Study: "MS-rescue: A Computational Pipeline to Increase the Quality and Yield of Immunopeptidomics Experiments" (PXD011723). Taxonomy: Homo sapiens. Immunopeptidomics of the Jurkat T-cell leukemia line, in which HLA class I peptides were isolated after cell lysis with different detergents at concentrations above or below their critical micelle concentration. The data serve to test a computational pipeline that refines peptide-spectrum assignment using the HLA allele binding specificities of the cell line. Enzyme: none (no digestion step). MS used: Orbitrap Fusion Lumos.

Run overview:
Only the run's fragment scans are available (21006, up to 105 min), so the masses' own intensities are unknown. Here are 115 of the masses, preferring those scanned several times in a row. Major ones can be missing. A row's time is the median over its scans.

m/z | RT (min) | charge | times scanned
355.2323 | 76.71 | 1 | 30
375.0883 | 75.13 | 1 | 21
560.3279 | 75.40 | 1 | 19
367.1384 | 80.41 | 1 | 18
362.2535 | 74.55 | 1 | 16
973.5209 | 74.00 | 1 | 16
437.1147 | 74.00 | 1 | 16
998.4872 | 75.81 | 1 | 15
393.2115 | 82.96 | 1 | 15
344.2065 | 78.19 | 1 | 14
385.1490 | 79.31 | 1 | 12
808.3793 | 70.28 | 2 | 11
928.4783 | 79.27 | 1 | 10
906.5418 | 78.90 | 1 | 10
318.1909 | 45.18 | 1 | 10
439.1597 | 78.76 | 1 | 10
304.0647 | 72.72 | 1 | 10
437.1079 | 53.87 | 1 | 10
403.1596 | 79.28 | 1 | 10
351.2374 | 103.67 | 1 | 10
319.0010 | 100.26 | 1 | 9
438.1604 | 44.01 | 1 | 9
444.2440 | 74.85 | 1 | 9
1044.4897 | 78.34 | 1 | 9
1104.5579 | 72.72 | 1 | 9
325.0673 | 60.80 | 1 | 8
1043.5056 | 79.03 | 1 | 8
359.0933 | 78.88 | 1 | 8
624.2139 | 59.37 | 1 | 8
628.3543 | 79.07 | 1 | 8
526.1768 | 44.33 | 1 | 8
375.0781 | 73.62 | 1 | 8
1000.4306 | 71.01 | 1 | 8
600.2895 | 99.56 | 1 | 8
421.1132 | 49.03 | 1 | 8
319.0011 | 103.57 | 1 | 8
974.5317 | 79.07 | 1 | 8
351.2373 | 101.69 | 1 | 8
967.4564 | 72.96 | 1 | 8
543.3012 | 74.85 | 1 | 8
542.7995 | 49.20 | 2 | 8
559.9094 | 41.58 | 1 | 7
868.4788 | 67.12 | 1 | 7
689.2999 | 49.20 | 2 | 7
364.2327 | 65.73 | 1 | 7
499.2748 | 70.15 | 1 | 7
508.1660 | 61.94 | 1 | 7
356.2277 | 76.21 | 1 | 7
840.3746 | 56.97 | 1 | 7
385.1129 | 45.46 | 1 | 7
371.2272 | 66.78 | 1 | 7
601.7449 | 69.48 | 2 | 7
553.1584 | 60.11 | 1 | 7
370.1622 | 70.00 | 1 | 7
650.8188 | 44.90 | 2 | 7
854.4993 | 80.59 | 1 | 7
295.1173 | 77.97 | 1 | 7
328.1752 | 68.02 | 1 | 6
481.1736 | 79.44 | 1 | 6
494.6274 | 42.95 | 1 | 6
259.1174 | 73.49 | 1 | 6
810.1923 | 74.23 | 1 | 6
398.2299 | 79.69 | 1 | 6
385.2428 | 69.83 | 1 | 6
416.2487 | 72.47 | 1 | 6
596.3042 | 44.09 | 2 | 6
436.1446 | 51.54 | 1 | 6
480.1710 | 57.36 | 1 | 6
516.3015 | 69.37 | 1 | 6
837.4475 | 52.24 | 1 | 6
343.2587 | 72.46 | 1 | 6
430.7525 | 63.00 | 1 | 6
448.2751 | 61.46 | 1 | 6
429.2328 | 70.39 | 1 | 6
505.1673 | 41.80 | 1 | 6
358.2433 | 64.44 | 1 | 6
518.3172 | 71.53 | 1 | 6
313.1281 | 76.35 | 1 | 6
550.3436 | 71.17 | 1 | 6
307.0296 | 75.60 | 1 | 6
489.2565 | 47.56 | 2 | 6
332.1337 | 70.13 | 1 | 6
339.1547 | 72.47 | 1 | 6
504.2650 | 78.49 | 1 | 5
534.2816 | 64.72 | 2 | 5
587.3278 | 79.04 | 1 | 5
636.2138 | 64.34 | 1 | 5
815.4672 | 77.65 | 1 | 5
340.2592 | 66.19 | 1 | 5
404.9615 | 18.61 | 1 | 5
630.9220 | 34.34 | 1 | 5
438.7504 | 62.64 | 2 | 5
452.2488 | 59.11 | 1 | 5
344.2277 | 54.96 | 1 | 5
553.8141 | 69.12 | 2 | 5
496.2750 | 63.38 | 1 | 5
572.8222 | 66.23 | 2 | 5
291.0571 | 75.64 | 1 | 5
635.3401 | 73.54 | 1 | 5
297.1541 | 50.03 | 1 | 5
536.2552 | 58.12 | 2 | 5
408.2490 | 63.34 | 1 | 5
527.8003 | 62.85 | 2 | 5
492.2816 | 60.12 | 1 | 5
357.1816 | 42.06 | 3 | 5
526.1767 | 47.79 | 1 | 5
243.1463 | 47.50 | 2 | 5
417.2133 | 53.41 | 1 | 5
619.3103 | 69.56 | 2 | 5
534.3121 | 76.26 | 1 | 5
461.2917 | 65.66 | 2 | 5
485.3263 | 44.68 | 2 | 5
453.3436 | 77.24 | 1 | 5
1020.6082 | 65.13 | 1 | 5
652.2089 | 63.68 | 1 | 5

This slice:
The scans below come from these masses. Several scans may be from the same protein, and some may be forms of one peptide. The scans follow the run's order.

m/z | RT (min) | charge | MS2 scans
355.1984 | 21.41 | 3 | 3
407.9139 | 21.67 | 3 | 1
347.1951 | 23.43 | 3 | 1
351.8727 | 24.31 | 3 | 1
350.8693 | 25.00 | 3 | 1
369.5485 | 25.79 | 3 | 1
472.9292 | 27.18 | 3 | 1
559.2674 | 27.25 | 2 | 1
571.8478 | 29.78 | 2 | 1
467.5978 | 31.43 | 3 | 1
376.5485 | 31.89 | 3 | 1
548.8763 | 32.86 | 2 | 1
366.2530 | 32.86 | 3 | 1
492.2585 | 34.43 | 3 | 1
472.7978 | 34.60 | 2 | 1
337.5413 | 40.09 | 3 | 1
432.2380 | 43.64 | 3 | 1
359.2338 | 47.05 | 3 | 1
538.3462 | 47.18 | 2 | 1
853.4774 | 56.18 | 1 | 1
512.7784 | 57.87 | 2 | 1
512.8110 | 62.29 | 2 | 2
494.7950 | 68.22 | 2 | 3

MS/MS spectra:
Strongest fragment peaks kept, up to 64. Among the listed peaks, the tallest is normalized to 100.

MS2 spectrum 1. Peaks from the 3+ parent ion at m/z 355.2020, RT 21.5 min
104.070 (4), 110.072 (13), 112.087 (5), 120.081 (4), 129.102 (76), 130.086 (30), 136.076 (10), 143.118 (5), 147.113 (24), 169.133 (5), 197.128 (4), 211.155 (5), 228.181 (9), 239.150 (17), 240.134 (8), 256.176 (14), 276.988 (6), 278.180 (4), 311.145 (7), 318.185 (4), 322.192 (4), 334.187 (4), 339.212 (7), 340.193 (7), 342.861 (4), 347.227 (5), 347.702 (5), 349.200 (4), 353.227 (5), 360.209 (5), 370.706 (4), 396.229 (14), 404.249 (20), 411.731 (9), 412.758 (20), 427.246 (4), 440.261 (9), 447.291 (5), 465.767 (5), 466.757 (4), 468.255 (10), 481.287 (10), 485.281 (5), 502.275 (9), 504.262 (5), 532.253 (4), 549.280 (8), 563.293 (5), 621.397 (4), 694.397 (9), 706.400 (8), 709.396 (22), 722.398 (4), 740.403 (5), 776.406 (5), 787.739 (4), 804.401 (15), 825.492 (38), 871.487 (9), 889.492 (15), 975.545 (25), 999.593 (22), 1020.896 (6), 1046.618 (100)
Candidate: RVM[Oxidation]EKGSLK
Assignment confidence: firm
From: Tyrosine-protein phosphatase non-receptor type 1 (PTPN1, P18031)
What each peak is:
104.070 4 unknown
110.072 13 unknown
112.087 5 imm. R-NH3
120.081 4 b2-NH3^2
129.102 76 y1-H2O
130.086 30 y1-NH3
136.076 10 unknown
143.118 5 unknown
147.113 24 y1
169.133 5 unknown
197.128 4 unknown
211.155 5 unknown
228.181 9 a2
239.150 17 b2-NH3
240.134 8 unknown
256.176 14 b2
276.988 6 unknown
278.180 4 unknown
311.145 7 unknown
318.185 4 unknown
322.192 4 y6-H2O^2
334.187 4 unknown
339.212 7 b3-CH4SO
340.193 7 unknown
342.861 4 unknown
347.227 5 y3
347.702 5 unknown
349.200 4 prec-H2O^3
353.227 5 unknown
360.209 5 unknown
370.706 4 unknown
396.229 14 unknown
404.249 20 y4
411.731 9 unknown
412.758 20 unknown
427.246 4 unknown
440.261 9 unknown
447.291 5 unknown
465.767 5 unknown
466.757 4 unknown
468.255 10 b4-CH4SO
481.287 10 unknown
485.281 5 unknown
502.275 9 unknown
504.262 5 a4
532.253 4 b4
549.280 8 unknown
563.293 5 unknown
621.397 4 unknown
694.397 9 unknown
706.400 8 unknown
709.396 22 unknown
722.398 4 unknown
740.403 5 b7-CH4SO
776.406 5 a7
787.739 4 unknown
804.401 15 b7
825.492 38 unknown
871.487 9 unknown
889.492 15 unknown
975.545 25 unknown
999.593 22 unknown
1020.896 6 unknown
1046.618 100 unknown

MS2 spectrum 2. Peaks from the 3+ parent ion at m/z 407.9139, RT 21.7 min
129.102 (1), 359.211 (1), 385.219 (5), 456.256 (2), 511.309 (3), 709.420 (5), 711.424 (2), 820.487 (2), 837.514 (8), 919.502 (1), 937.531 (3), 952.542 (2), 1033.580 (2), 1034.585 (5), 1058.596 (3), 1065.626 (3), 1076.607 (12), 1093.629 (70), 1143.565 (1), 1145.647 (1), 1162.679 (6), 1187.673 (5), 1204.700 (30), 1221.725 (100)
Candidate: RLDAVRHARK
Assignment confidence: good
From: E3 ubiquitin-protein transferase MAEA (MAEA, Q7L5Y9)
What each peak is:
129.102 1 y1-H2O
359.211 1 unknown
385.219 5 b3
456.256 2 b4
511.309 3 y4
709.420 5 unknown
711.424 2 b6
820.487 2 y7-NH3
837.514 8 y7
919.502 1 unknown
937.531 3 unknown
952.542 2 y8
1033.580 2 unknown
1034.585 5 unknown
1058.596 3 b9-NH3
1065.626 3 y9
1076.607 12 unknown
1093.629 70 unknown
1143.565 1 unknown
1145.647 1 unknown
1162.679 6 unknown
1187.673 5 unknown
1204.700 30 unknown
1221.725 100 prec

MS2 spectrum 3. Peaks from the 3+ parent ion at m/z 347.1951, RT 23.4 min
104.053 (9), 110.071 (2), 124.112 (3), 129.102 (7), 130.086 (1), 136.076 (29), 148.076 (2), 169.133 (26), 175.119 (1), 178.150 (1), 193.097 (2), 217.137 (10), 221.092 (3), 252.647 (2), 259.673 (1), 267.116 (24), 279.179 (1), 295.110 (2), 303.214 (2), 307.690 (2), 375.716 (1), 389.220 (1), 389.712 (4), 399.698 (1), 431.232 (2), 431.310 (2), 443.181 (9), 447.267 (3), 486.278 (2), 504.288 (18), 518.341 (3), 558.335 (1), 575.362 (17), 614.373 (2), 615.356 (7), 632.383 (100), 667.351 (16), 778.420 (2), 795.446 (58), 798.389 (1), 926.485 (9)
Candidate: LMYGGSKRK
Assignment confidence: firm
From: Src-like-adapter (SLA, Q13239)
What each peak is:
104.053 9 imm. M
110.071 2 unknown
124.112 3 unknown
129.102 7 y1-H2O
130.086 1 y1-NH3
136.076 29 imm. Y
148.076 2 unknown
169.133 26 unknown
175.119 1 unknown
178.150 1 unknown
193.097 2 int. YG-CO
217.137 10 a2
221.092 3 int. YG
252.647 2 unknown
259.673 1 y4^2
267.116 24 int. MY-CO
279.179 1 y5-H2O^2
295.110 2 int. MY
303.214 2 y2
307.690 2 y6-H2O^2
375.716 1 unknown
389.220 1 y7-H2O^2
389.712 4 y7-NH3^2
399.698 1 unknown
431.232 2 unknown
431.310 2 y3
443.181 9 unknown
447.267 3 unknown
486.278 2 unknown
504.288 18 unknown
518.341 3 y4
558.335 1 y5-NH3
575.362 17 y5
614.373 2 y6-H2O
615.356 7 y6-NH3
632.383 100 y6
667.351 16 unknown
778.420 2 y7-NH3
795.446 58 y7
798.389 1 unknown
926.485 9 y8

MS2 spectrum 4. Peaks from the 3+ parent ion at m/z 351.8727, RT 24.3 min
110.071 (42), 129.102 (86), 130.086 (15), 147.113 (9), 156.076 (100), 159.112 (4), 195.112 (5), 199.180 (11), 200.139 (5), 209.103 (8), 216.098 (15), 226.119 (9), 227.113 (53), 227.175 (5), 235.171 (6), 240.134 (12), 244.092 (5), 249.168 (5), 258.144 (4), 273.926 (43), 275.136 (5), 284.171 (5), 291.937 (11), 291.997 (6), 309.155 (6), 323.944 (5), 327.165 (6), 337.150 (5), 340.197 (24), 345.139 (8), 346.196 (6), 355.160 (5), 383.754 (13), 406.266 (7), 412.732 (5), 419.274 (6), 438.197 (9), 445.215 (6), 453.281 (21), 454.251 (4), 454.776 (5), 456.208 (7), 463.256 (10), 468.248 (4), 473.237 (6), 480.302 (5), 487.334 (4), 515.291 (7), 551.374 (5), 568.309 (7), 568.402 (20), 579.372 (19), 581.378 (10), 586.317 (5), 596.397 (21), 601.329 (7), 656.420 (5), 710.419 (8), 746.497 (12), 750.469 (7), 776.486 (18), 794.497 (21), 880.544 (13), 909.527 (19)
Candidate: KTNEKLIAH
Assignment confidence: firm
From: Centrosomal protein of 135 kDa (CEP135, Q66GS9)
What each peak is:
110.071 42 imm. H
129.102 86 unknown
130.086 15 unknown
147.113 9 unknown
156.076 100 y1
159.112 4 unknown
195.112 5 unknown
199.180 11 unknown
200.139 5 unknown
209.103 8 y2-H2O
216.098 15 unknown
226.119 9 unknown
227.113 53 y2
227.175 5 unknown
235.171 6 unknown
240.134 12 unknown
244.092 5 unknown
249.168 5 unknown
258.144 4 unknown
273.926 43 unknown
275.136 5 unknown
284.171 5 unknown
291.937 11 unknown
291.997 6 unknown
309.155 6 unknown
323.944 5 unknown
327.165 6 b3-NH3
337.150 5 unknown
340.197 24 y3
345.139 8 int. TNE
346.196 6 prec-NH3^3
355.160 5 unknown
383.754 13 unknown
406.266 7 unknown
412.732 5 y7^2
419.274 6 unknown
438.197 9 unknown
445.215 6 unknown
453.281 21 y4
454.251 4 y8-H2O^2
454.776 5 unknown
456.208 7 b4-NH3
463.256 10 y8^2
468.248 4 unknown
473.237 6 b4
480.302 5 unknown
487.334 4 unknown
515.291 7 unknown
551.374 5 unknown
568.309 7 unknown
568.402 20 unknown
579.372 19 unknown
581.378 10 y5
586.317 5 unknown
596.397 21 unknown
601.329 7 b5
656.420 5 unknown
710.419 8 y6
746.497 12 unknown
750.469 7 unknown
776.486 18 unknown
794.497 21 unknown
880.544 13 unknown
909.527 19 unknown

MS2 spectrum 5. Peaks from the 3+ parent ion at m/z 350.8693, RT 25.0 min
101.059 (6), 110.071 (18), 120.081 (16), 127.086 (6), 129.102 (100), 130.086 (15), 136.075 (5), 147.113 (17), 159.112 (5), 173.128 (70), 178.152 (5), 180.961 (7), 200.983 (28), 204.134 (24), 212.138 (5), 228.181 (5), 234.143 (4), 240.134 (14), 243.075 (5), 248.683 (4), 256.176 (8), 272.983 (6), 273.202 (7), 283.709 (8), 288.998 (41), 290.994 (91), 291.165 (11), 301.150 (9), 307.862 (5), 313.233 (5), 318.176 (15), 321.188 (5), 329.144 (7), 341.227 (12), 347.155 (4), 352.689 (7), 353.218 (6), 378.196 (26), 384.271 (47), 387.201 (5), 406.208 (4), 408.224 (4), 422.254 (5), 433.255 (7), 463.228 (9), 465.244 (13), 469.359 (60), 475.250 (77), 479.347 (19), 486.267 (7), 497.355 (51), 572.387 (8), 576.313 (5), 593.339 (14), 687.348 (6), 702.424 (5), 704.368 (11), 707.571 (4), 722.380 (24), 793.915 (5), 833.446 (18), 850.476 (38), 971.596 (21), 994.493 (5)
Candidate: SLKEKFNGK
Assignment confidence: firm
From: Gamma-interferon-inducible protein 16 (IFI16, Q16666)
What each peak is:
101.059 6 unknown
110.071 18 unknown
120.081 16 imm. F
127.086 6 unknown
129.102 100 y1-H2O
130.086 15 y1-NH3
136.075 5 unknown
147.113 17 y1
159.112 5 unknown
173.128 70 a2
178.152 5 unknown
180.961 7 unknown
200.983 28 unknown
204.134 24 y2
212.138 5 unknown
228.181 5 unknown
234.143 4 unknown
240.134 14 unknown
243.075 5 unknown
248.683 4 unknown
256.176 8 unknown
272.983 6 unknown
273.202 7 unknown
283.709 8 unknown
288.998 41 unknown
290.994 91 unknown
291.165 11 unknown
301.150 9 y3-NH3
307.862 5 unknown
313.233 5 unknown
318.176 15 y3
321.188 5 unknown
329.144 7 unknown
341.227 12 unknown
347.155 4 unknown
352.689 7 y6-H2O^2
353.218 6 unknown
378.196 26 unknown
384.271 47 unknown
387.201 5 unknown
406.208 4 unknown
408.224 4 unknown
422.254 5 unknown
433.255 7 unknown
463.228 9 unknown
465.244 13 y4
469.359 60 unknown
475.250 77 unknown
479.347 19 unknown
486.267 7 unknown
497.355 51 unknown
572.387 8 unknown
576.313 5 y5-NH3
593.339 14 y5
687.348 6 unknown
702.424 5 unknown
704.368 11 y6-H2O
707.571 4 unknown
722.380 24 y6
793.915 5 unknown
833.446 18 y7-NH3
850.476 38 y7
971.596 21 unknown
994.493 5 unknown

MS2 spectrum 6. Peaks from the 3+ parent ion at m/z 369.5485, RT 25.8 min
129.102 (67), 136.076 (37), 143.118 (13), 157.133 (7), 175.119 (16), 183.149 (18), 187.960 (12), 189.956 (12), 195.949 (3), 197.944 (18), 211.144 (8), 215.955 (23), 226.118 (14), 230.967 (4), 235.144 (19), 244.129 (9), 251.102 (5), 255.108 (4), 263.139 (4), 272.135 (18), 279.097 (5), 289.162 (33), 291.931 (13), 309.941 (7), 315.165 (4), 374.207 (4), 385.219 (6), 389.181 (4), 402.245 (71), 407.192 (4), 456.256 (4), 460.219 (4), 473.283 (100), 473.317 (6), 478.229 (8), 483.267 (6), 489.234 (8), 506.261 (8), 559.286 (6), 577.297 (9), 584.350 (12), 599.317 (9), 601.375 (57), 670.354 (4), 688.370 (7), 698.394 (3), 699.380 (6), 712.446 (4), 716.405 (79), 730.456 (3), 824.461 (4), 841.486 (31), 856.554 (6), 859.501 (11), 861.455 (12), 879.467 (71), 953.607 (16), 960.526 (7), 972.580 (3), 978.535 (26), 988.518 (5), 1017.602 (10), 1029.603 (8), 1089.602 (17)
Candidate: KVYDKAINR
Assignment confidence: firm
From: Nipped-B-like protein (NIPBL, Q6KC79)
What each peak is:
129.102 67 unknown
136.076 37 imm. Y
143.118 13 unknown
157.133 7 unknown
175.119 16 y1
183.149 18 unknown
187.960 12 unknown
189.956 12 unknown
195.949 3 unknown
197.944 18 unknown
211.144 8 b2-NH3
215.955 23 unknown
226.118 14 unknown
230.967 4 unknown
235.144 19 int. VY-CO
244.129 9 int. DK
251.102 5 int. YD-CO
255.108 4 unknown
263.139 4 int. VY
272.135 18 y2-NH3
279.097 5 int. YD
289.162 33 y2
291.931 13 unknown
309.941 7 unknown
315.165 4 int. DKA
374.207 4 b3-NH3
385.219 6 y3-NH3
389.181 4 unknown
402.245 71 y3
407.192 4 int. YDK
456.256 4 y4-NH3
460.219 4 unknown
473.283 100 y4
473.317 6 unknown
478.229 8 int. YDKA
483.267 6 unknown
489.234 8 b4-NH3
506.261 8 b4
559.286 6 unknown
577.297 9 unknown
584.350 12 y5-NH3
599.317 9 unknown
601.375 57 y5
670.354 4 unknown
688.370 7 b6-NH3
698.394 3 y6-H2O
699.380 6 y6-NH3
712.446 4 unknown
716.405 79 y6
730.456 3 unknown
824.461 4 unknown
841.486 31 unknown
856.554 6 unknown
859.501 11 unknown
861.455 12 y7-H2O
879.467 71 y7
953.607 16 unknown
960.526 7 y8-H2O
972.580 3 unknown
978.535 26 y8
988.518 5 unknown
1017.602 10 unknown
1029.603 8 unknown
1089.602 17 unknown

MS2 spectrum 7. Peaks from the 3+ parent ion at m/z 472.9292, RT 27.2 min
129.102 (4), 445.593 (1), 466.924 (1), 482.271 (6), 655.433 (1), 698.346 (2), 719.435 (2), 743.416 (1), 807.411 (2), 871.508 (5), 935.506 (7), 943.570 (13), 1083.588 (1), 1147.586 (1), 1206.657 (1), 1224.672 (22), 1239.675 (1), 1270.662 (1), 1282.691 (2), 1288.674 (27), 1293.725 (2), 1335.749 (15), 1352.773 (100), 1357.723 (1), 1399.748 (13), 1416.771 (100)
Candidate: RLPDSELM[Oxidation]RRK
Assignment confidence: good
From: Protrudin (ZFYVE27, Q5T4F4)
What each peak is:
129.102 4 y1-H2O
445.593 1 unknown
466.924 1 prec-H2O^3
482.271 6 b4
655.433 1 y5-CH4SO
698.346 2 b6
719.435 2 y5
743.416 1 unknown
807.411 2 unknown
871.508 5 y7-CH4SO
935.506 7 y7
943.570 13 unknown
1083.588 1 y9-CH4SO
1147.586 1 y9
1206.657 1 unknown
1224.672 22 unknown
1239.675 1 unknown
1270.662 1 b10
1282.691 2 unknown
1288.674 27 unknown
1293.725 2 unknown
1335.749 15 unknown
1352.773 100 unknown
1357.723 1 unknown
1399.748 13 unknown
1416.771 100 prec

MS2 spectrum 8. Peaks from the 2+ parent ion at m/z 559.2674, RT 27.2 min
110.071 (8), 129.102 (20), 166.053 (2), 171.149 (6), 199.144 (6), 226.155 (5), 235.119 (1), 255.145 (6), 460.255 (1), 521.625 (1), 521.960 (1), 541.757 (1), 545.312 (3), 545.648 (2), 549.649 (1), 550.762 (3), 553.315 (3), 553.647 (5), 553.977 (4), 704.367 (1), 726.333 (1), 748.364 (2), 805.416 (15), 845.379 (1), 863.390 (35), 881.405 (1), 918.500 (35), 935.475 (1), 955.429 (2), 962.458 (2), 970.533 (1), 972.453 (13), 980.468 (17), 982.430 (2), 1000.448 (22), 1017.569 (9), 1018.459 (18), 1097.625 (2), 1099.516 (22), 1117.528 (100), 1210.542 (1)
Candidate: HPRGWNDHV
Assignment confidence: firm
From: Kelch domain-containing protein 2 (KLHDC2, Q9Y2U9)
What each peak is:
110.071 8 imm. H
129.102 20 unknown
166.053 2 unknown
171.149 6 unknown
199.144 6 unknown
226.155 5 unknown
235.119 1 b2
255.145 6 y2
460.255 1 unknown
521.625 1 unknown
521.960 1 unknown
541.757 1 unknown
545.312 3 unknown
545.648 2 unknown
549.649 1 unknown
550.762 3 unknown
553.315 3 unknown
553.647 5 unknown
553.977 4 unknown
704.367 1 unknown
726.333 1 int. PRGWND
748.364 2 b6
805.416 15 unknown
845.379 1 b7-H2O
863.390 35 b7
881.405 1 unknown
918.500 35 unknown
935.475 1 unknown
955.429 2 unknown
962.458 2 y8-H2O
970.533 1 unknown
972.453 13 a8
980.468 17 y8
982.430 2 b8-H2O
1000.448 22 b8
1017.569 9 unknown
1018.459 18 unknown
1097.625 2 unknown
1099.516 22 unknown
1117.528 100 prec
1210.542 1 unknown

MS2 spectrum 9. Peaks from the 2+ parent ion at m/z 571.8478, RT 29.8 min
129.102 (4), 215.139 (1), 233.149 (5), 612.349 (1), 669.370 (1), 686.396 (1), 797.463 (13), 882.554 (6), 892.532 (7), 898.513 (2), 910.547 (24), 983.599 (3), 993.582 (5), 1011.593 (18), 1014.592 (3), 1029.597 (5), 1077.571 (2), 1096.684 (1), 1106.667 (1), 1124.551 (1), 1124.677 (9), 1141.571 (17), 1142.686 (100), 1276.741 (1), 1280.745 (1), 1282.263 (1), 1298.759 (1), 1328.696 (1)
Candidate: KPRTEGKITL
Assignment confidence: firm
From: Serine/threonine-protein phosphatase 2A regulatory subunit B'' subunit beta (PPP2R3B, Q9Y5P8)
What each peak is:
129.102 4 unknown
215.139 1 y2-H2O
233.149 5 y2
612.349 1 b5
669.370 1 b6
686.396 1 unknown
797.463 13 b7
882.554 6 a8
892.532 7 b8-H2O
898.513 2 unknown
910.547 24 b8
983.599 3 a9
993.582 5 b9-H2O
1011.593 18 b9
1014.592 3 y9
1029.597 5 unknown
1077.571 2 unknown
1096.684 1 unknown
1106.667 1 unknown
1124.551 1 unknown
1124.677 9 unknown
1141.571 17 unknown
1142.686 100 prec
1276.741 1 unknown
1280.745 1 unknown
1282.263 1 unknown
1298.759 1 unknown
1328.696 1 unknown

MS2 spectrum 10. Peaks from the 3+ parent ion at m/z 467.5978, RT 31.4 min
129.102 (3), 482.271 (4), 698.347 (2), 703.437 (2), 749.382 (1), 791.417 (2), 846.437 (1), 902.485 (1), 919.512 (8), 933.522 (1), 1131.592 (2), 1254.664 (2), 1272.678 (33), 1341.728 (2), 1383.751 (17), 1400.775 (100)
Against scan 7, this peptide measures about 15.99 Da lighter. Recurring here: scan 7's b4 and b6. Moved by the same mass: that scan's b10 to 1254.664, y5 to 703.437, y7 to 919.512, y9 to 1131.592.
Candidate: RLPDSELMRRK
Assignment confidence: good
From: Protrudin (ZFYVE27, Q5T4F4)
What each peak is:
129.102 3 y1-H2O
482.271 4 b4
698.347 2 b6
703.437 2 y5
749.382 1 unknown
791.417 2 unknown
846.437 1 unknown
902.485 1 y7-NH3
919.512 8 y7
933.522 1 unknown
1131.592 2 y9
1254.664 2 b10
1272.678 33 unknown
1341.728 2 unknown
1383.751 17 unknown
1400.775 100 prec

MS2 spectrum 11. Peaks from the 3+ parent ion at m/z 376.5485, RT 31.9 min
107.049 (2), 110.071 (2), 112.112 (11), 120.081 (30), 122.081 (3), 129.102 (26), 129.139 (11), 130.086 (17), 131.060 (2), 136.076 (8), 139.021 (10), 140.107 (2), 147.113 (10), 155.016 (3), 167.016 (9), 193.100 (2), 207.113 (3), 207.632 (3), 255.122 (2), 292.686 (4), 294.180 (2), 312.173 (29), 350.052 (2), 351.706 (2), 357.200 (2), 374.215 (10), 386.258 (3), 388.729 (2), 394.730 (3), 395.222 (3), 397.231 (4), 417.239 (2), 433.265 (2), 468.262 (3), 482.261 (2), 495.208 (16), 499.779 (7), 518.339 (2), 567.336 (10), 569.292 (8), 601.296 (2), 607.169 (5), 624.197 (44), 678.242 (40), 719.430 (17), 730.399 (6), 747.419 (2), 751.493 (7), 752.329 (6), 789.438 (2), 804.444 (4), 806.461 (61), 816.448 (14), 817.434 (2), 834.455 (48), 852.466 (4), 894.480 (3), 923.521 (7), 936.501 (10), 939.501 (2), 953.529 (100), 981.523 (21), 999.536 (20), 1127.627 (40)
Candidate: RTRIGYSFK
Assignment confidence: firm
From: U3 small nucleolar RNA-associated protein 6 homolog (UTP6, Q9NYH9)
What each peak is:
107.049 2 unknown
110.071 2 unknown
112.112 11 unknown
120.081 30 imm. F
122.081 3 unknown
129.102 26 y1-H2O
129.139 11 unknown
130.086 17 y1-NH3
131.060 2 unknown
136.076 8 imm. Y
139.021 10 unknown
140.107 2 unknown
147.113 10 y1
155.016 3 unknown
167.016 9 unknown
193.100 2 unknown
207.113 3 unknown
207.632 3 b3^2
255.122 2 unknown
292.686 4 b5^2
294.180 2 y2
312.173 29 unknown
350.052 2 unknown
351.706 2 unknown
357.200 2 unknown
374.215 10 b6^2
386.258 3 a3
388.729 2 unknown
394.730 3 unknown
395.222 3 unknown
397.231 4 b3-NH3
417.239 2 unknown
433.265 2 unknown
468.262 3 unknown
482.261 2 b8-H2O^2
495.208 16 unknown
499.779 7 unknown
518.339 2 unknown
567.336 10 b5-NH3
569.292 8 unknown
601.296 2 y5
607.169 5 unknown
624.197 44 unknown
678.242 40 unknown
719.430 17 a6
730.399 6 b6-NH3
747.419 2 b6
751.493 7 unknown
752.329 6 unknown
789.438 2 unknown
804.444 4 unknown
806.461 61 a7
816.448 14 b7-H2O
817.434 2 b7-NH3
834.455 48 b7
852.466 4 y7-H2O
894.480 3 unknown
923.521 7 unknown
936.501 10 unknown
939.501 2 unknown
953.529 100 a8
981.523 21 b8
999.536 20 unknown
1127.627 40 prec

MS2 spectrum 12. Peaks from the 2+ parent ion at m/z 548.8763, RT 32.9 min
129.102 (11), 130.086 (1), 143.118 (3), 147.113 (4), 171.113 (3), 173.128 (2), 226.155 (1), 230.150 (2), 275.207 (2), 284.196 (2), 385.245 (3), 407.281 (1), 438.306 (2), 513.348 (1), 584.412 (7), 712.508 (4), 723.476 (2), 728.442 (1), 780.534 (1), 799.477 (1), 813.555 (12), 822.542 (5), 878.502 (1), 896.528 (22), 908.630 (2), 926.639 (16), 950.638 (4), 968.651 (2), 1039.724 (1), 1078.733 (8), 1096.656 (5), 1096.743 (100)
Candidate: GLLTKPIVKK
Assignment confidence: firm
From: Kelch repeat and BTB domain-containing protein 6 (KBTBD6, Q86V97) (or a close relative)
What each peak is:
129.102 11 y1-H2O
130.086 1 y1-NH3
143.118 3 a2
147.113 4 y1
171.113 3 b2
173.128 2 unknown
226.155 1 unknown
230.150 2 unknown
275.207 2 y2
284.196 2 b3
385.245 3 b4
407.281 1 y7^2
438.306 2 int. KPIV
513.348 1 unknown
584.412 7 y5
712.508 4 y6
723.476 2 b7
728.442 1 unknown
780.534 1 unknown
799.477 1 unknown
813.555 12 y7
822.542 5 b8
878.502 1 unknown
896.528 22 unknown
908.630 2 y8-H2O
926.639 16 y8
950.638 4 b9
968.651 2 unknown
1039.724 1 y9
1078.733 8 unknown
1096.656 5 unknown
1096.743 100 prec

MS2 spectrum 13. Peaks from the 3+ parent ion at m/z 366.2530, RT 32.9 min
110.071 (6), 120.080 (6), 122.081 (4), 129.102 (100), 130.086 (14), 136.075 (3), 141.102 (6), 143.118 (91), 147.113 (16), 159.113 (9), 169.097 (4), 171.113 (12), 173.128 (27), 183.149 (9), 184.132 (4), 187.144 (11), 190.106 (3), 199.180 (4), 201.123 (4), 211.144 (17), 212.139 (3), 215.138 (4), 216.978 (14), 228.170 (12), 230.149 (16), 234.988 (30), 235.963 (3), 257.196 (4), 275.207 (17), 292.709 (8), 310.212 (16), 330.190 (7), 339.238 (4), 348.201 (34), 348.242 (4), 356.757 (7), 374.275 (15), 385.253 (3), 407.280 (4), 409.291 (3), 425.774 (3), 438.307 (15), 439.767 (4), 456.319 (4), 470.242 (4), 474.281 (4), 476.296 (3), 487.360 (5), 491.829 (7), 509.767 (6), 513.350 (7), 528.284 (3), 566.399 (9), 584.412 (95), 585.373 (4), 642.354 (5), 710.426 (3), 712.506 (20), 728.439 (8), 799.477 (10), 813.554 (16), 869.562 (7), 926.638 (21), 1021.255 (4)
The same neutral mass as scan 12, at another charge and at about the same time. The peaks in common include scan 12's b2, y1, y2, y5, y6, y7, y7^2 and y8.
Candidate: GLLTKPIVKK
Assignment confidence: firm
From: Kelch repeat and BTB domain-containing protein 6 (KBTBD6, Q86V97) (or a close relative)
What each peak is:
110.071 6 unknown
120.080 6 unknown
122.081 4 unknown
129.102 100 y1-H2O
130.086 14 y1-NH3
136.075 3 unknown
141.102 6 unknown
143.118 91 a2
147.113 16 y1
159.113 9 unknown
169.097 4 unknown
171.113 12 b2
173.128 27 unknown
183.149 9 int. PI-CO
184.132 4 unknown
187.144 11 int. LT-CO
190.106 3 unknown
199.180 4 unknown
201.123 4 unknown
211.144 17 int. PI
212.139 3 int. TK-H2O
215.138 4 int. LT
216.978 14 unknown
228.170 12 int. VK
230.149 16 int. TK
234.988 30 unknown
235.963 3 unknown
257.196 4 y2-H2O
275.207 17 y2
292.709 8 y5^2
310.212 16 int. PIV
330.190 7 unknown
339.238 4 int. KPI
348.201 34 unknown
348.242 4 y6-NH3^2
356.757 7 y6^2
374.275 15 y3
385.253 3 unknown
407.280 4 y7^2
409.291 3 unknown
425.774 3 unknown
438.307 15 int. KPIV
439.767 4 unknown
456.319 4 int. LLTK
470.242 4 unknown
474.281 4 unknown
476.296 3 unknown
487.360 5 y4
491.829 7 unknown
509.767 6 unknown
513.350 7 unknown
528.284 3 unknown
566.399 9 unknown
584.412 95 y5
585.373 4 unknown
642.354 5 unknown
710.426 3 unknown
712.506 20 y6
728.439 8 unknown
799.477 10 unknown
813.554 16 y7
869.562 7 unknown
926.638 21 y8
1021.255 4 unknown

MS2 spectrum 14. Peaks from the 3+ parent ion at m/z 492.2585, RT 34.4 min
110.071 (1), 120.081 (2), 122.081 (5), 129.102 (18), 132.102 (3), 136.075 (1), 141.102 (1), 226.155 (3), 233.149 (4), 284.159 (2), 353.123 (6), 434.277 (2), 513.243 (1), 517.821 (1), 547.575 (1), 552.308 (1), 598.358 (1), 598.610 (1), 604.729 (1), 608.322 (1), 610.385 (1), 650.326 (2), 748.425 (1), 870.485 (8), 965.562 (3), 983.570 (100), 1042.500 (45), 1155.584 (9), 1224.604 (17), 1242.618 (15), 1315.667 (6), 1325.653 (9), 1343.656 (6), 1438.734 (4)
Candidate: no peptide assigned

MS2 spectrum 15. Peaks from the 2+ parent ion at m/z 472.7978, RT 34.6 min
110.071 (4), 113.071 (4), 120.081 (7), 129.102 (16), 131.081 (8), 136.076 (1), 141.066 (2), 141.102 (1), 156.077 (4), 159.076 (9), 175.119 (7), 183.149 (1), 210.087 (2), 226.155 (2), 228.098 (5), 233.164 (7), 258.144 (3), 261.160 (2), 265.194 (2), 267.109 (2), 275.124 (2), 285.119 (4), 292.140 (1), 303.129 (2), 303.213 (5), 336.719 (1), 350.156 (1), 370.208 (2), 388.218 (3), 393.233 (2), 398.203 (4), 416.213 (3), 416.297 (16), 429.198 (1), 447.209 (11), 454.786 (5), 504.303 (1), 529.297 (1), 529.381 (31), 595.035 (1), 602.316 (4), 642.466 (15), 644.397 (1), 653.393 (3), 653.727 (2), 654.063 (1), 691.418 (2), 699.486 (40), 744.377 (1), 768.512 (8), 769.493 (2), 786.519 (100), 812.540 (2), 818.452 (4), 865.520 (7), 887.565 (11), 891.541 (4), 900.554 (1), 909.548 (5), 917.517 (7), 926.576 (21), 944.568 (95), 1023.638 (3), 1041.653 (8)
Candidate: GTSGLILKR
Assignment confidence: firm
From: Inositol-trisphosphate 3-kinase A (ITPKA, P23677)
What each peak is:
110.071 4 unknown
113.071 4 unknown
120.081 7 unknown
129.102 16 unknown
131.081 8 a2
136.076 1 unknown
141.066 2 b2-H2O
141.102 1 unknown
156.077 4 unknown
159.076 9 b2
175.119 7 y1
183.149 1 unknown
210.087 2 unknown
226.155 2 unknown
228.098 5 b3-H2O
233.164 7 unknown
258.144 3 int. SGL
261.160 2 unknown
265.194 2 y4^2
267.109 2 unknown
275.124 2 unknown
285.119 4 b4-H2O
292.140 1 unknown
303.129 2 b4
303.213 5 y2
336.719 1 unknown
350.156 1 unknown
370.208 2 unknown
388.218 3 a5
393.233 2 unknown
398.203 4 b5-H2O
416.213 3 b5
416.297 16 y3
429.198 1 unknown
447.209 11 unknown
454.786 5 unknown
504.303 1 unknown
529.297 1 b6
529.381 31 y4
595.035 1 unknown
602.316 4 unknown
642.466 15 y5
644.397 1 unknown
653.393 3 unknown
653.727 2 unknown
654.063 1 unknown
691.418 2 unknown
699.486 40 y6
744.377 1 unknown
768.512 8 y7-H2O
769.493 2 y7-NH3
786.519 100 y7
812.540 2 unknown
818.452 4 unknown
865.520 7 unknown
887.565 11 y8
891.541 4 unknown
900.554 1 unknown
909.548 5 unknown
917.517 7 unknown
926.576 21 unknown
944.568 95 unknown
1023.638 3 unknown
1041.653 8 unknown

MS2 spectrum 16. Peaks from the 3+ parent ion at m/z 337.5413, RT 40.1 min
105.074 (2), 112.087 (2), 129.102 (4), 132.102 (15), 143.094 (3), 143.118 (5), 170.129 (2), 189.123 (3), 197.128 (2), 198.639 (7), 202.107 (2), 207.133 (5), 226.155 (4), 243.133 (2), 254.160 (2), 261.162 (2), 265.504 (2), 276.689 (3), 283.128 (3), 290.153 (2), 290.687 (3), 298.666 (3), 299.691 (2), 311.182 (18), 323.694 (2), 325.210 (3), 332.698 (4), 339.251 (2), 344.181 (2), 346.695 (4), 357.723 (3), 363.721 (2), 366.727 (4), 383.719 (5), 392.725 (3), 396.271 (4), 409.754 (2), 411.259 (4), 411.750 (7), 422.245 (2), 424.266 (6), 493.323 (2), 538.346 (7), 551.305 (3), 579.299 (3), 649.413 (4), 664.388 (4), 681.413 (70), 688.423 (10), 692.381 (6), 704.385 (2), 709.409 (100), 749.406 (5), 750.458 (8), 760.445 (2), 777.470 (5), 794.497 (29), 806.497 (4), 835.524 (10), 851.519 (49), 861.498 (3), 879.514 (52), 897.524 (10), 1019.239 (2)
Candidate: IPRRGEIGL
Assignment confidence: firm
From: NKAP-like protein (NKAPL, Q5M9Q1) (or a close relative)
What each peak is:
105.074 2 unknown
112.087 2 imm. R-NH3
129.102 4 unknown
132.102 15 y1
143.094 3 unknown
143.118 5 unknown
170.129 2 unknown
189.123 3 y2
197.128 2 unknown
198.639 7 unknown
202.107 2 unknown
207.133 5 unknown
226.155 4 unknown
243.133 2 unknown
254.160 2 unknown
261.162 2 unknown
265.504 2 unknown
276.689 3 unknown
283.128 3 unknown
290.153 2 unknown
290.687 3 b5^2
298.666 3 unknown
299.691 2 unknown
311.182 18 unknown
323.694 2 unknown
325.210 3 unknown
332.698 4 unknown
339.251 2 a3
344.181 2 unknown
346.695 4 b6-NH3^2
357.723 3 unknown
363.721 2 unknown
366.727 4 unknown
383.719 5 unknown
392.725 3 unknown
396.271 4 unknown
409.754 2 unknown
411.259 4 unknown
411.750 7 b7^2
422.245 2 unknown
424.266 6 unknown
493.323 2 unknown
538.346 7 unknown
551.305 3 unknown
579.299 3 unknown
649.413 4 unknown
664.388 4 unknown
681.413 70 a6
688.423 10 unknown
692.381 6 b6-NH3
704.385 2 unknown
709.409 100 b6
749.406 5 unknown
750.458 8 unknown
760.445 2 unknown
777.470 5 unknown
794.497 29 unknown
806.497 4 unknown
835.524 10 unknown
851.519 49 a8
861.498 3 b8-H2O
879.514 52 b8
897.524 10 y8
1019.239 2 unknown

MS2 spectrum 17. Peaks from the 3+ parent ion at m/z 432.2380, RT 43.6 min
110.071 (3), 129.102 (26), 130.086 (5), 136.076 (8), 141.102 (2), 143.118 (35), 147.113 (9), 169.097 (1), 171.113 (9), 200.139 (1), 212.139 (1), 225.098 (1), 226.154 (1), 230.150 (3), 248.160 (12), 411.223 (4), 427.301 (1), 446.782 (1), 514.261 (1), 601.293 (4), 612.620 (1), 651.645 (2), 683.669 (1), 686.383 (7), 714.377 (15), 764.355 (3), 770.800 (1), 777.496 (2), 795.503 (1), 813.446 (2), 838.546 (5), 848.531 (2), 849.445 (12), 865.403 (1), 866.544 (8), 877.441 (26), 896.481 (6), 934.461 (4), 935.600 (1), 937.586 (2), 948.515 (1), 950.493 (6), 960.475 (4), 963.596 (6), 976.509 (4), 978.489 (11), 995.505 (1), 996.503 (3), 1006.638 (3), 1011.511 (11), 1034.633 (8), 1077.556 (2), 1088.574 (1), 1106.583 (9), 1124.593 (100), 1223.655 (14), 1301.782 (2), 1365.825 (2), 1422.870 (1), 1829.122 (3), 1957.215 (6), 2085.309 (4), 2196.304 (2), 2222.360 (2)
Candidate: AVLDRESLYTK
Assignment confidence: firm
From: Cadherin-4 (CDH4, P55283)
What each peak is:
110.071 3 unknown
129.102 26 y1-H2O
130.086 5 y1-NH3
136.076 8 imm. Y
141.102 2 unknown
143.118 35 a2
147.113 9 y1
169.097 1 unknown
171.113 9 b2
200.139 1 unknown
212.139 1 unknown
225.098 1 unknown
226.154 1 unknown
230.150 3 y2-H2O
248.160 12 y2
411.223 4 y3
427.301 1 unknown
446.782 1 unknown
514.261 1 int. LDRE
601.293 4 unknown
612.620 1 unknown
651.645 2 unknown
683.669 1 unknown
686.383 7 unknown
714.377 15 unknown
764.355 3 unknown
770.800 1 unknown
777.496 2 unknown
795.503 1 unknown
813.446 2 unknown
838.546 5 unknown
848.531 2 unknown
849.445 12 unknown
865.403 1 unknown
866.544 8 unknown
877.441 26 unknown
896.481 6 y7
934.461 4 unknown
935.600 1 unknown
937.586 2 unknown
948.515 1 unknown
950.493 6 unknown
960.475 4 unknown
963.596 6 unknown
976.509 4 unknown
978.489 11 unknown
995.505 1 unknown
996.503 3 unknown
1006.638 3 unknown
1011.511 11 y8
1034.633 8 unknown
1077.556 2 unknown
1088.574 1 unknown
1106.583 9 y9-H2O
1124.593 100 y9
1223.655 14 y10
1301.782 2 unknown
1365.825 2 unknown
1422.870 1 unknown
1829.122 3 unknown
1957.215 6 unknown
2085.309 4 unknown
2196.304 2 unknown
2222.360 2 unknown

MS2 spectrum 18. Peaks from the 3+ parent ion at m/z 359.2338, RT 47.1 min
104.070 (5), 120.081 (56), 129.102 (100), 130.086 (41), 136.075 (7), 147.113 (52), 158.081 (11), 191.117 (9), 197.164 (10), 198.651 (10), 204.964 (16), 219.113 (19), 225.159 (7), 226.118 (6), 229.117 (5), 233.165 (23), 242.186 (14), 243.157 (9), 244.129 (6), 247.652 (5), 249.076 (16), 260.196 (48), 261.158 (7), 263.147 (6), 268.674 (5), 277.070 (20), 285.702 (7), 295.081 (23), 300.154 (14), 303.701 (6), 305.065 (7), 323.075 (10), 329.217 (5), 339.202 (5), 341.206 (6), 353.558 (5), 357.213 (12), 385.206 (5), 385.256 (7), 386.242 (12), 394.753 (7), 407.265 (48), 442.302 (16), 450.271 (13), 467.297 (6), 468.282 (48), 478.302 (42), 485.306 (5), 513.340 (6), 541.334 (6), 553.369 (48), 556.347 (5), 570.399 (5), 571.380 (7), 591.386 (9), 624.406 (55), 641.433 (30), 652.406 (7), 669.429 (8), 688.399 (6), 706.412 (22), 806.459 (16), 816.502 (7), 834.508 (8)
Candidate: KLKDLAFLK
Assignment confidence: firm
From: SLC35A4 upstream open reading frame protein (SLC35A4, L0R6Q1)
What each peak is:
104.070 5 unknown
120.081 56 imm. F
129.102 100 y1-H2O
130.086 41 y1-NH3
136.075 7 unknown
147.113 52 y1
158.081 11 unknown
191.117 9 int. AF-CO
197.164 10 unknown
198.651 10 unknown
204.964 16 unknown
219.113 19 int. AF
225.159 7 b2-NH3
226.118 6 unknown
229.117 5 int. DL
233.165 23 int. FL-CO
242.186 14 b2
243.157 9 b4^2
244.129 6 int. KD
247.652 5 unknown
249.076 16 unknown
260.196 48 y2
261.158 7 int. FL
263.147 6 unknown
268.674 5 unknown
277.070 20 unknown
285.702 7 unknown
295.081 23 unknown
300.154 14 int. DLA
303.701 6 unknown
305.065 7 unknown
323.075 10 unknown
329.217 5 unknown
339.202 5 unknown
341.206 6 unknown
353.558 5 prec-NH3^3
357.213 12 int. LKD
385.206 5 unknown
385.256 7 unknown
386.242 12 unknown
394.753 7 unknown
407.265 48 y3
442.302 16 unknown
450.271 13 unknown
467.297 6 b4-H2O
468.282 48 b4-NH3
478.302 42 y4
485.306 5 b4
513.340 6 unknown
541.334 6 unknown
553.369 48 unknown
556.347 5 unknown
570.399 5 unknown
571.380 7 unknown
591.386 9 y5
624.406 55 unknown
641.433 30 a6
652.406 7 b6-NH3
669.429 8 b6
688.399 6 y6-H2O
706.412 22 y6
806.459 16 unknown
816.502 7 b7
834.508 8 y7

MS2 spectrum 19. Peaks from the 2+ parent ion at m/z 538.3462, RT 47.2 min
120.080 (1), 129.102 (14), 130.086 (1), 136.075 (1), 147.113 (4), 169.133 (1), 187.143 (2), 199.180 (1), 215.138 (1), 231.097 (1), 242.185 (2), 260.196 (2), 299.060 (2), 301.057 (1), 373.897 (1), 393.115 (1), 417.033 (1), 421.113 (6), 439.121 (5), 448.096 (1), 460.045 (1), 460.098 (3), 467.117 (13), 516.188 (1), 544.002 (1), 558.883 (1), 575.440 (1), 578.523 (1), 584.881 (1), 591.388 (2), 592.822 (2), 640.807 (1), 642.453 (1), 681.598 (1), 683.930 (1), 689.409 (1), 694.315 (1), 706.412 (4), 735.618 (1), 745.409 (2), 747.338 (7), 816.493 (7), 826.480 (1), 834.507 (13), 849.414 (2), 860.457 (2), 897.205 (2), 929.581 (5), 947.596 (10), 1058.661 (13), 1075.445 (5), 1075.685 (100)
Same neutral mass as scan 18, in a different charge state and at about the same time. Recurring here: that scan's b2, b7, y1, y2, y5, y6 and y7.
Candidate: KLKDLAFLK
Assignment confidence: firm
From: SLC35A4 upstream open reading frame protein (SLC35A4, L0R6Q1)
What each peak is:
120.080 1 imm. F
129.102 14 y1-H2O
130.086 1 y1-NH3
136.075 1 unknown
147.113 4 y1
169.133 1 unknown
187.143 2 unknown
199.180 1 unknown
215.138 1 unknown
231.097 1 unknown
242.185 2 b2
260.196 2 y2
299.060 2 unknown
301.057 1 unknown
373.897 1 unknown
393.115 1 unknown
417.033 1 unknown
421.113 6 unknown
439.121 5 unknown
448.096 1 unknown
460.045 1 unknown
460.098 3 unknown
467.117 13 unknown
516.188 1 unknown
544.002 1 unknown
558.883 1 unknown
575.440 1 unknown
578.523 1 unknown
584.881 1 unknown
591.388 2 y5
592.822 2 unknown
640.807 1 unknown
642.453 1 unknown
681.598 1 unknown
683.930 1 unknown
689.409 1 unknown
694.315 1 unknown
706.412 4 y6
735.618 1 unknown
745.409 2 unknown
747.338 7 unknown
816.493 7 b7
826.480 1 unknown
834.507 13 y7
849.414 2 unknown
860.457 2 unknown
897.205 2 unknown
929.581 5 b8
947.596 10 y8
1058.661 13 unknown
1075.445 5 unknown
1075.685 100 prec

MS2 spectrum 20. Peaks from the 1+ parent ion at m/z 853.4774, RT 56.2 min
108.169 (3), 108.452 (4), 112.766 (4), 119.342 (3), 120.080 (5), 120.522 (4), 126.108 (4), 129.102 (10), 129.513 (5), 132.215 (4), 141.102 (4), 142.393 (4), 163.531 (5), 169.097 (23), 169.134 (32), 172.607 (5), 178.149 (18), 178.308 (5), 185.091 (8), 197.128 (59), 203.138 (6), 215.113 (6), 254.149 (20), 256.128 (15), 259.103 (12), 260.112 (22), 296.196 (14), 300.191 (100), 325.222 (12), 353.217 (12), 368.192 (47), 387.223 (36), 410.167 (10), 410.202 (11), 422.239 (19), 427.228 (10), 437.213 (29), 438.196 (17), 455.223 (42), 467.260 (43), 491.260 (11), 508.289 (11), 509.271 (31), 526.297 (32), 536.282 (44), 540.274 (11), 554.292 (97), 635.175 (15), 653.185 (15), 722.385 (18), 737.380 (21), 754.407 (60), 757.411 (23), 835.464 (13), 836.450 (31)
Candidate: VPVGNSPAL
Assignment confidence: firm
From: Transcription factor E2F8 (E2F8, A0AVK6)
What each peak is:
108.169 3 unknown
108.452 4 unknown
112.766 4 unknown
119.342 3 unknown
120.080 5 unknown
120.522 4 unknown
126.108 4 unknown
129.102 10 unknown
129.513 5 unknown
132.215 4 unknown
141.102 4 int. PA-CO
142.393 4 unknown
163.531 5 unknown
169.097 23 int. PA
169.134 32 a2
172.607 5 unknown
178.149 18 unknown
178.308 5 unknown
185.091 8 int. SP
197.128 59 b2
203.138 6 y2
215.113 6 unknown
254.149 20 int. PVG
256.128 15 int. SPA
259.103 12 int. GNS
260.112 22 unknown
296.196 14 b3
300.191 100 y3
325.222 12 a4
353.217 12 b4
368.192 47 int. PVGN
387.223 36 y4
410.167 10 unknown
410.202 11 unknown
422.239 19 unknown
427.228 10 unknown
437.213 29 unknown
438.196 17 unknown
455.223 42 int. PVGNS
467.260 43 b5
491.260 11 unknown
508.289 11 unknown
509.271 31 unknown
526.297 32 a6
536.282 44 b6-H2O
540.274 11 y6-H2O
554.292 97 b6
635.175 15 unknown
653.185 15 unknown
722.385 18 b8
737.380 21 y8-NH3
754.407 60 y8
757.411 23 unknown
835.464 13 prec-H2O
836.450 31 prec-NH3

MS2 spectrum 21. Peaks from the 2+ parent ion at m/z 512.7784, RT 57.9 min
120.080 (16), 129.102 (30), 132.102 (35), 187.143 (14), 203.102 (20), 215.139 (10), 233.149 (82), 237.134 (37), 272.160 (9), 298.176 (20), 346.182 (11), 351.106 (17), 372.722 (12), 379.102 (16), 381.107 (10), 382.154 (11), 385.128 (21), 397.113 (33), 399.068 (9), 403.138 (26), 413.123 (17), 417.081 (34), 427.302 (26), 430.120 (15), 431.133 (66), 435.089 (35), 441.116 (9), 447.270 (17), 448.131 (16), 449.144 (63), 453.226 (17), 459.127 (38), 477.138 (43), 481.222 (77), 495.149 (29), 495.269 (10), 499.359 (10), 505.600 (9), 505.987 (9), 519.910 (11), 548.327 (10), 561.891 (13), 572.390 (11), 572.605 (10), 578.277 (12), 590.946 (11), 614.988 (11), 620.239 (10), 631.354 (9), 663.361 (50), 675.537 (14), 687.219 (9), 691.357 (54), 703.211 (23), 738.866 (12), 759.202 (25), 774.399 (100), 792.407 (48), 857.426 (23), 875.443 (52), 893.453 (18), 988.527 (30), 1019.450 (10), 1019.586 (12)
Candidate: M[Oxidation]PHVPITTL
Assignment confidence: firm
From: Nipped-B-like protein (NIPBL, Q6KC79)
What each peak is:
120.080 16 unknown
129.102 30 unknown
132.102 35 y1
187.143 14 unknown
203.102 20 unknown
215.139 10 y2-H2O
233.149 82 y2
237.134 37 unknown
272.160 9 unknown
298.176 20 unknown
346.182 11 b6^2
351.106 17 unknown
372.722 12 unknown
379.102 16 unknown
381.107 10 unknown
382.154 11 b3
385.128 21 unknown
397.113 33 unknown
399.068 9 unknown
403.138 26 unknown
413.123 17 unknown
417.081 34 unknown
427.302 26 unknown
430.120 15 unknown
431.133 66 unknown
435.089 35 unknown
441.116 9 unknown
447.270 17 int. HVPI
448.131 16 unknown
449.144 63 unknown
453.226 17 a4
459.127 38 unknown
477.138 43 unknown
481.222 77 b4
495.149 29 unknown
495.269 10 unknown
499.359 10 unknown
505.600 9 unknown
505.987 9 unknown
519.910 11 unknown
548.327 10 unknown
561.891 13 unknown
572.390 11 unknown
572.605 10 unknown
578.277 12 b5
590.946 11 unknown
614.988 11 unknown
620.239 10 unknown
631.354 9 unknown
663.361 50 a6
675.537 14 unknown
687.219 9 unknown
691.357 54 b6
703.211 23 unknown
738.866 12 unknown
759.202 25 unknown
774.399 100 b7-H2O
792.407 48 b7
857.426 23 unknown
875.443 52 b8-H2O
893.453 18 b8
988.527 30 unknown
1019.450 10 unknown
1019.586 12 unknown

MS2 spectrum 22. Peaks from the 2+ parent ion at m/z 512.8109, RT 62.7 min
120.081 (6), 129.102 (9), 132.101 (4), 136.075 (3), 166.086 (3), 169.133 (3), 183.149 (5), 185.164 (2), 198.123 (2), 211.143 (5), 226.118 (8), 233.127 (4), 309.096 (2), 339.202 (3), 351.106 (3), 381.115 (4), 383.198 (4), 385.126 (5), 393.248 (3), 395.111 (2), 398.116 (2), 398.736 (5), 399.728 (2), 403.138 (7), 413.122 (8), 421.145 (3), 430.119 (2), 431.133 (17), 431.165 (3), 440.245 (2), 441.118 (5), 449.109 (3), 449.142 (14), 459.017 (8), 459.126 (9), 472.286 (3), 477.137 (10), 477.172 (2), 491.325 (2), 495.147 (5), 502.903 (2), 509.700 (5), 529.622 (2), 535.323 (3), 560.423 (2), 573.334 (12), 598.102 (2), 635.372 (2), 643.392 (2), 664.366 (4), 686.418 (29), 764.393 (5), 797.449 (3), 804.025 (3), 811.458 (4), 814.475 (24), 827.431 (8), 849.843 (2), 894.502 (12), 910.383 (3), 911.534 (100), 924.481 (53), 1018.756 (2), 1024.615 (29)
Candidate: LPQLTSPRL
Assignment confidence: firm
From: Cullin-associated NEDD8-dissociated protein 1 (CAND1, Q86VP6)
What each peak is:
120.081 6 unknown
129.102 9 unknown
132.101 4 y1
136.075 3 unknown
166.086 3 unknown
169.133 3 unknown
183.149 5 a2
185.164 2 unknown
198.123 2 int. PQ-CO
211.143 5 b2
226.118 8 int. PQ
233.127 4 unknown
309.096 2 unknown
339.202 3 b3
351.106 3 unknown
381.115 4 unknown
383.198 4 unknown
385.126 5 unknown
393.248 3 unknown
395.111 2 unknown
398.116 2 unknown
398.736 5 y7-H2O^2
399.728 2 unknown
403.138 7 unknown
413.122 8 unknown
421.145 3 unknown
430.119 2 unknown
431.133 17 unknown
431.165 3 unknown
440.245 2 unknown
441.118 5 unknown
449.109 3 unknown
449.142 14 unknown
459.017 8 unknown
459.126 9 unknown
472.286 3 y4
477.137 10 unknown
477.172 2 unknown
491.325 2 unknown
495.147 5 unknown
502.903 2 unknown
509.700 5 unknown
529.622 2 unknown
535.323 3 b5-H2O
560.423 2 unknown
573.334 12 y5
598.102 2 unknown
635.372 2 unknown
643.392 2 unknown
664.366 4 unknown
686.418 29 y6
764.393 5 unknown
797.449 3 y7-NH3
804.025 3 unknown
811.458 4 unknown
814.475 24 y7
827.431 8 unknown
849.843 2 unknown
894.502 12 y8-NH3
910.383 3 unknown
911.534 100 y8
924.481 53 unknown
1018.756 2 unknown
1024.615 29 prec

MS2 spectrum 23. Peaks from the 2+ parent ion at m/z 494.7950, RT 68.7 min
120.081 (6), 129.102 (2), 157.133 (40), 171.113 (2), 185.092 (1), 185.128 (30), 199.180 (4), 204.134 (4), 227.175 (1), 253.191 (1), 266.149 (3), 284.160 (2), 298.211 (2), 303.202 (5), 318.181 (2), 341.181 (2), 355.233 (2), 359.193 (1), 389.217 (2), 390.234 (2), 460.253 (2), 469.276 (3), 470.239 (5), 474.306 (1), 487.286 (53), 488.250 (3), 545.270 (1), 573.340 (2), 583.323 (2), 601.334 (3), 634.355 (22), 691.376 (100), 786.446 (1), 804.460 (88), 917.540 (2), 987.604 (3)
Candidate: ALIGFPSVGK
Assignment confidence: firm
From: Developmentally-regulated GTP-binding protein 2 (DRG2, P55039)
What each peak is:
120.081 6 imm. F
129.102 2 y1-H2O
157.133 40 a2
171.113 2 int. IG
185.092 1 int. PS
185.128 30 b2
199.180 4 int. LI-CO
204.134 4 y2
227.175 1 int. LI
253.191 1 unknown
266.149 3 int. PSV-H2O
284.160 2 int. PSV
298.211 2 b3
303.202 5 y3
318.181 2 int. IGF
341.181 2 int. PSVG
355.233 2 b4
359.193 1 unknown
389.217 2 unknown
390.234 2 y4
460.253 2 unknown
469.276 3 y5-H2O
470.239 5 unknown
474.306 1 unknown
487.286 53 y5
488.250 3 unknown
545.270 1 unknown
573.340 2 unknown
583.323 2 unknown
601.334 3 unknown
634.355 22 y6
691.376 100 y7
786.446 1 y8-H2O
804.460 88 y8
917.540 2 y9
987.604 3 unknown

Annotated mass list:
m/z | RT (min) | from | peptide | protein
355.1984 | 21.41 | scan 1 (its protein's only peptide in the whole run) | RVM[Oxidation]EKGSLK | PTPN1 (rests on one peptide)
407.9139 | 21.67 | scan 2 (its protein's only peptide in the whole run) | RLDAVRHARK | MAEA (rests on one peptide)
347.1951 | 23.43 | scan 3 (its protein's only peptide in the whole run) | LMYGGSKRK | SLA (rests on one peptide)
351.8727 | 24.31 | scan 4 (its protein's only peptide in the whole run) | KTNEKLIAH | CEP135 (rests on one peptide)
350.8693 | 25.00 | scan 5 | SLKEKFNGK | IFI16
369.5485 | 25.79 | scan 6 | KVYDKAINR | NIPBL
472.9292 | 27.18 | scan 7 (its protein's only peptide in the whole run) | RLPDSELM[Oxidation]RRK | ZFYVE27 (rests on one peptide)
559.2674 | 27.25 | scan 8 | HPRGWNDHV | KLHDC2
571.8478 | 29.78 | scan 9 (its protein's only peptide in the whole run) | KPRTEGKITL | PPP2R3B (rests on one peptide)
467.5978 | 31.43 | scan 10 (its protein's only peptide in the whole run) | RLPDSELMRRK | ZFYVE27 (rests on one peptide)
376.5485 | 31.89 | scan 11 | RTRIGYSFK | UTP6
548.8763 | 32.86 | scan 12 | GLLTKPIVKK | KBTBD6 (or a close relative)
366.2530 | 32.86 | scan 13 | GLLTKPIVKK | KBTBD6 (or a close relative)
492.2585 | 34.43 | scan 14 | unlabelled | -
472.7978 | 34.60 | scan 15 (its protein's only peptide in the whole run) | GTSGLILKR | ITPKA (rests on one peptide)
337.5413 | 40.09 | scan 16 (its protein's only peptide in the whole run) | IPRRGEIGL | NKAPL (or a close relative) (rests on one peptide)
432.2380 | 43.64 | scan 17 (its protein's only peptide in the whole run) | AVLDRESLYTK | CDH4 (rests on one peptide)
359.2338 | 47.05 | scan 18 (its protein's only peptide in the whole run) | KLKDLAFLK | SLC35A4 (rests on one peptide)
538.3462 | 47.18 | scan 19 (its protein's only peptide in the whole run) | KLKDLAFLK | SLC35A4 (rests on one peptide)
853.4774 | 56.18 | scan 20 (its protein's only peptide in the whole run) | VPVGNSPAL | E2F8 (rests on one peptide)
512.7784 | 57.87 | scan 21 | M[Oxidation]PHVPITTL | NIPBL
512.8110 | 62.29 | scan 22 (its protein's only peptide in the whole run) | LPQLTSPRL | CAND1 (rests on one peptide)
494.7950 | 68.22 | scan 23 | ALIGFPSVGK | DRG2

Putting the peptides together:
- Scans 6 and 21: 2 peptides of Nipped-B-like protein (NIPBL, Q6KC79). These scans cover residues 5-13 and 2574-2582 of its 2804 residues.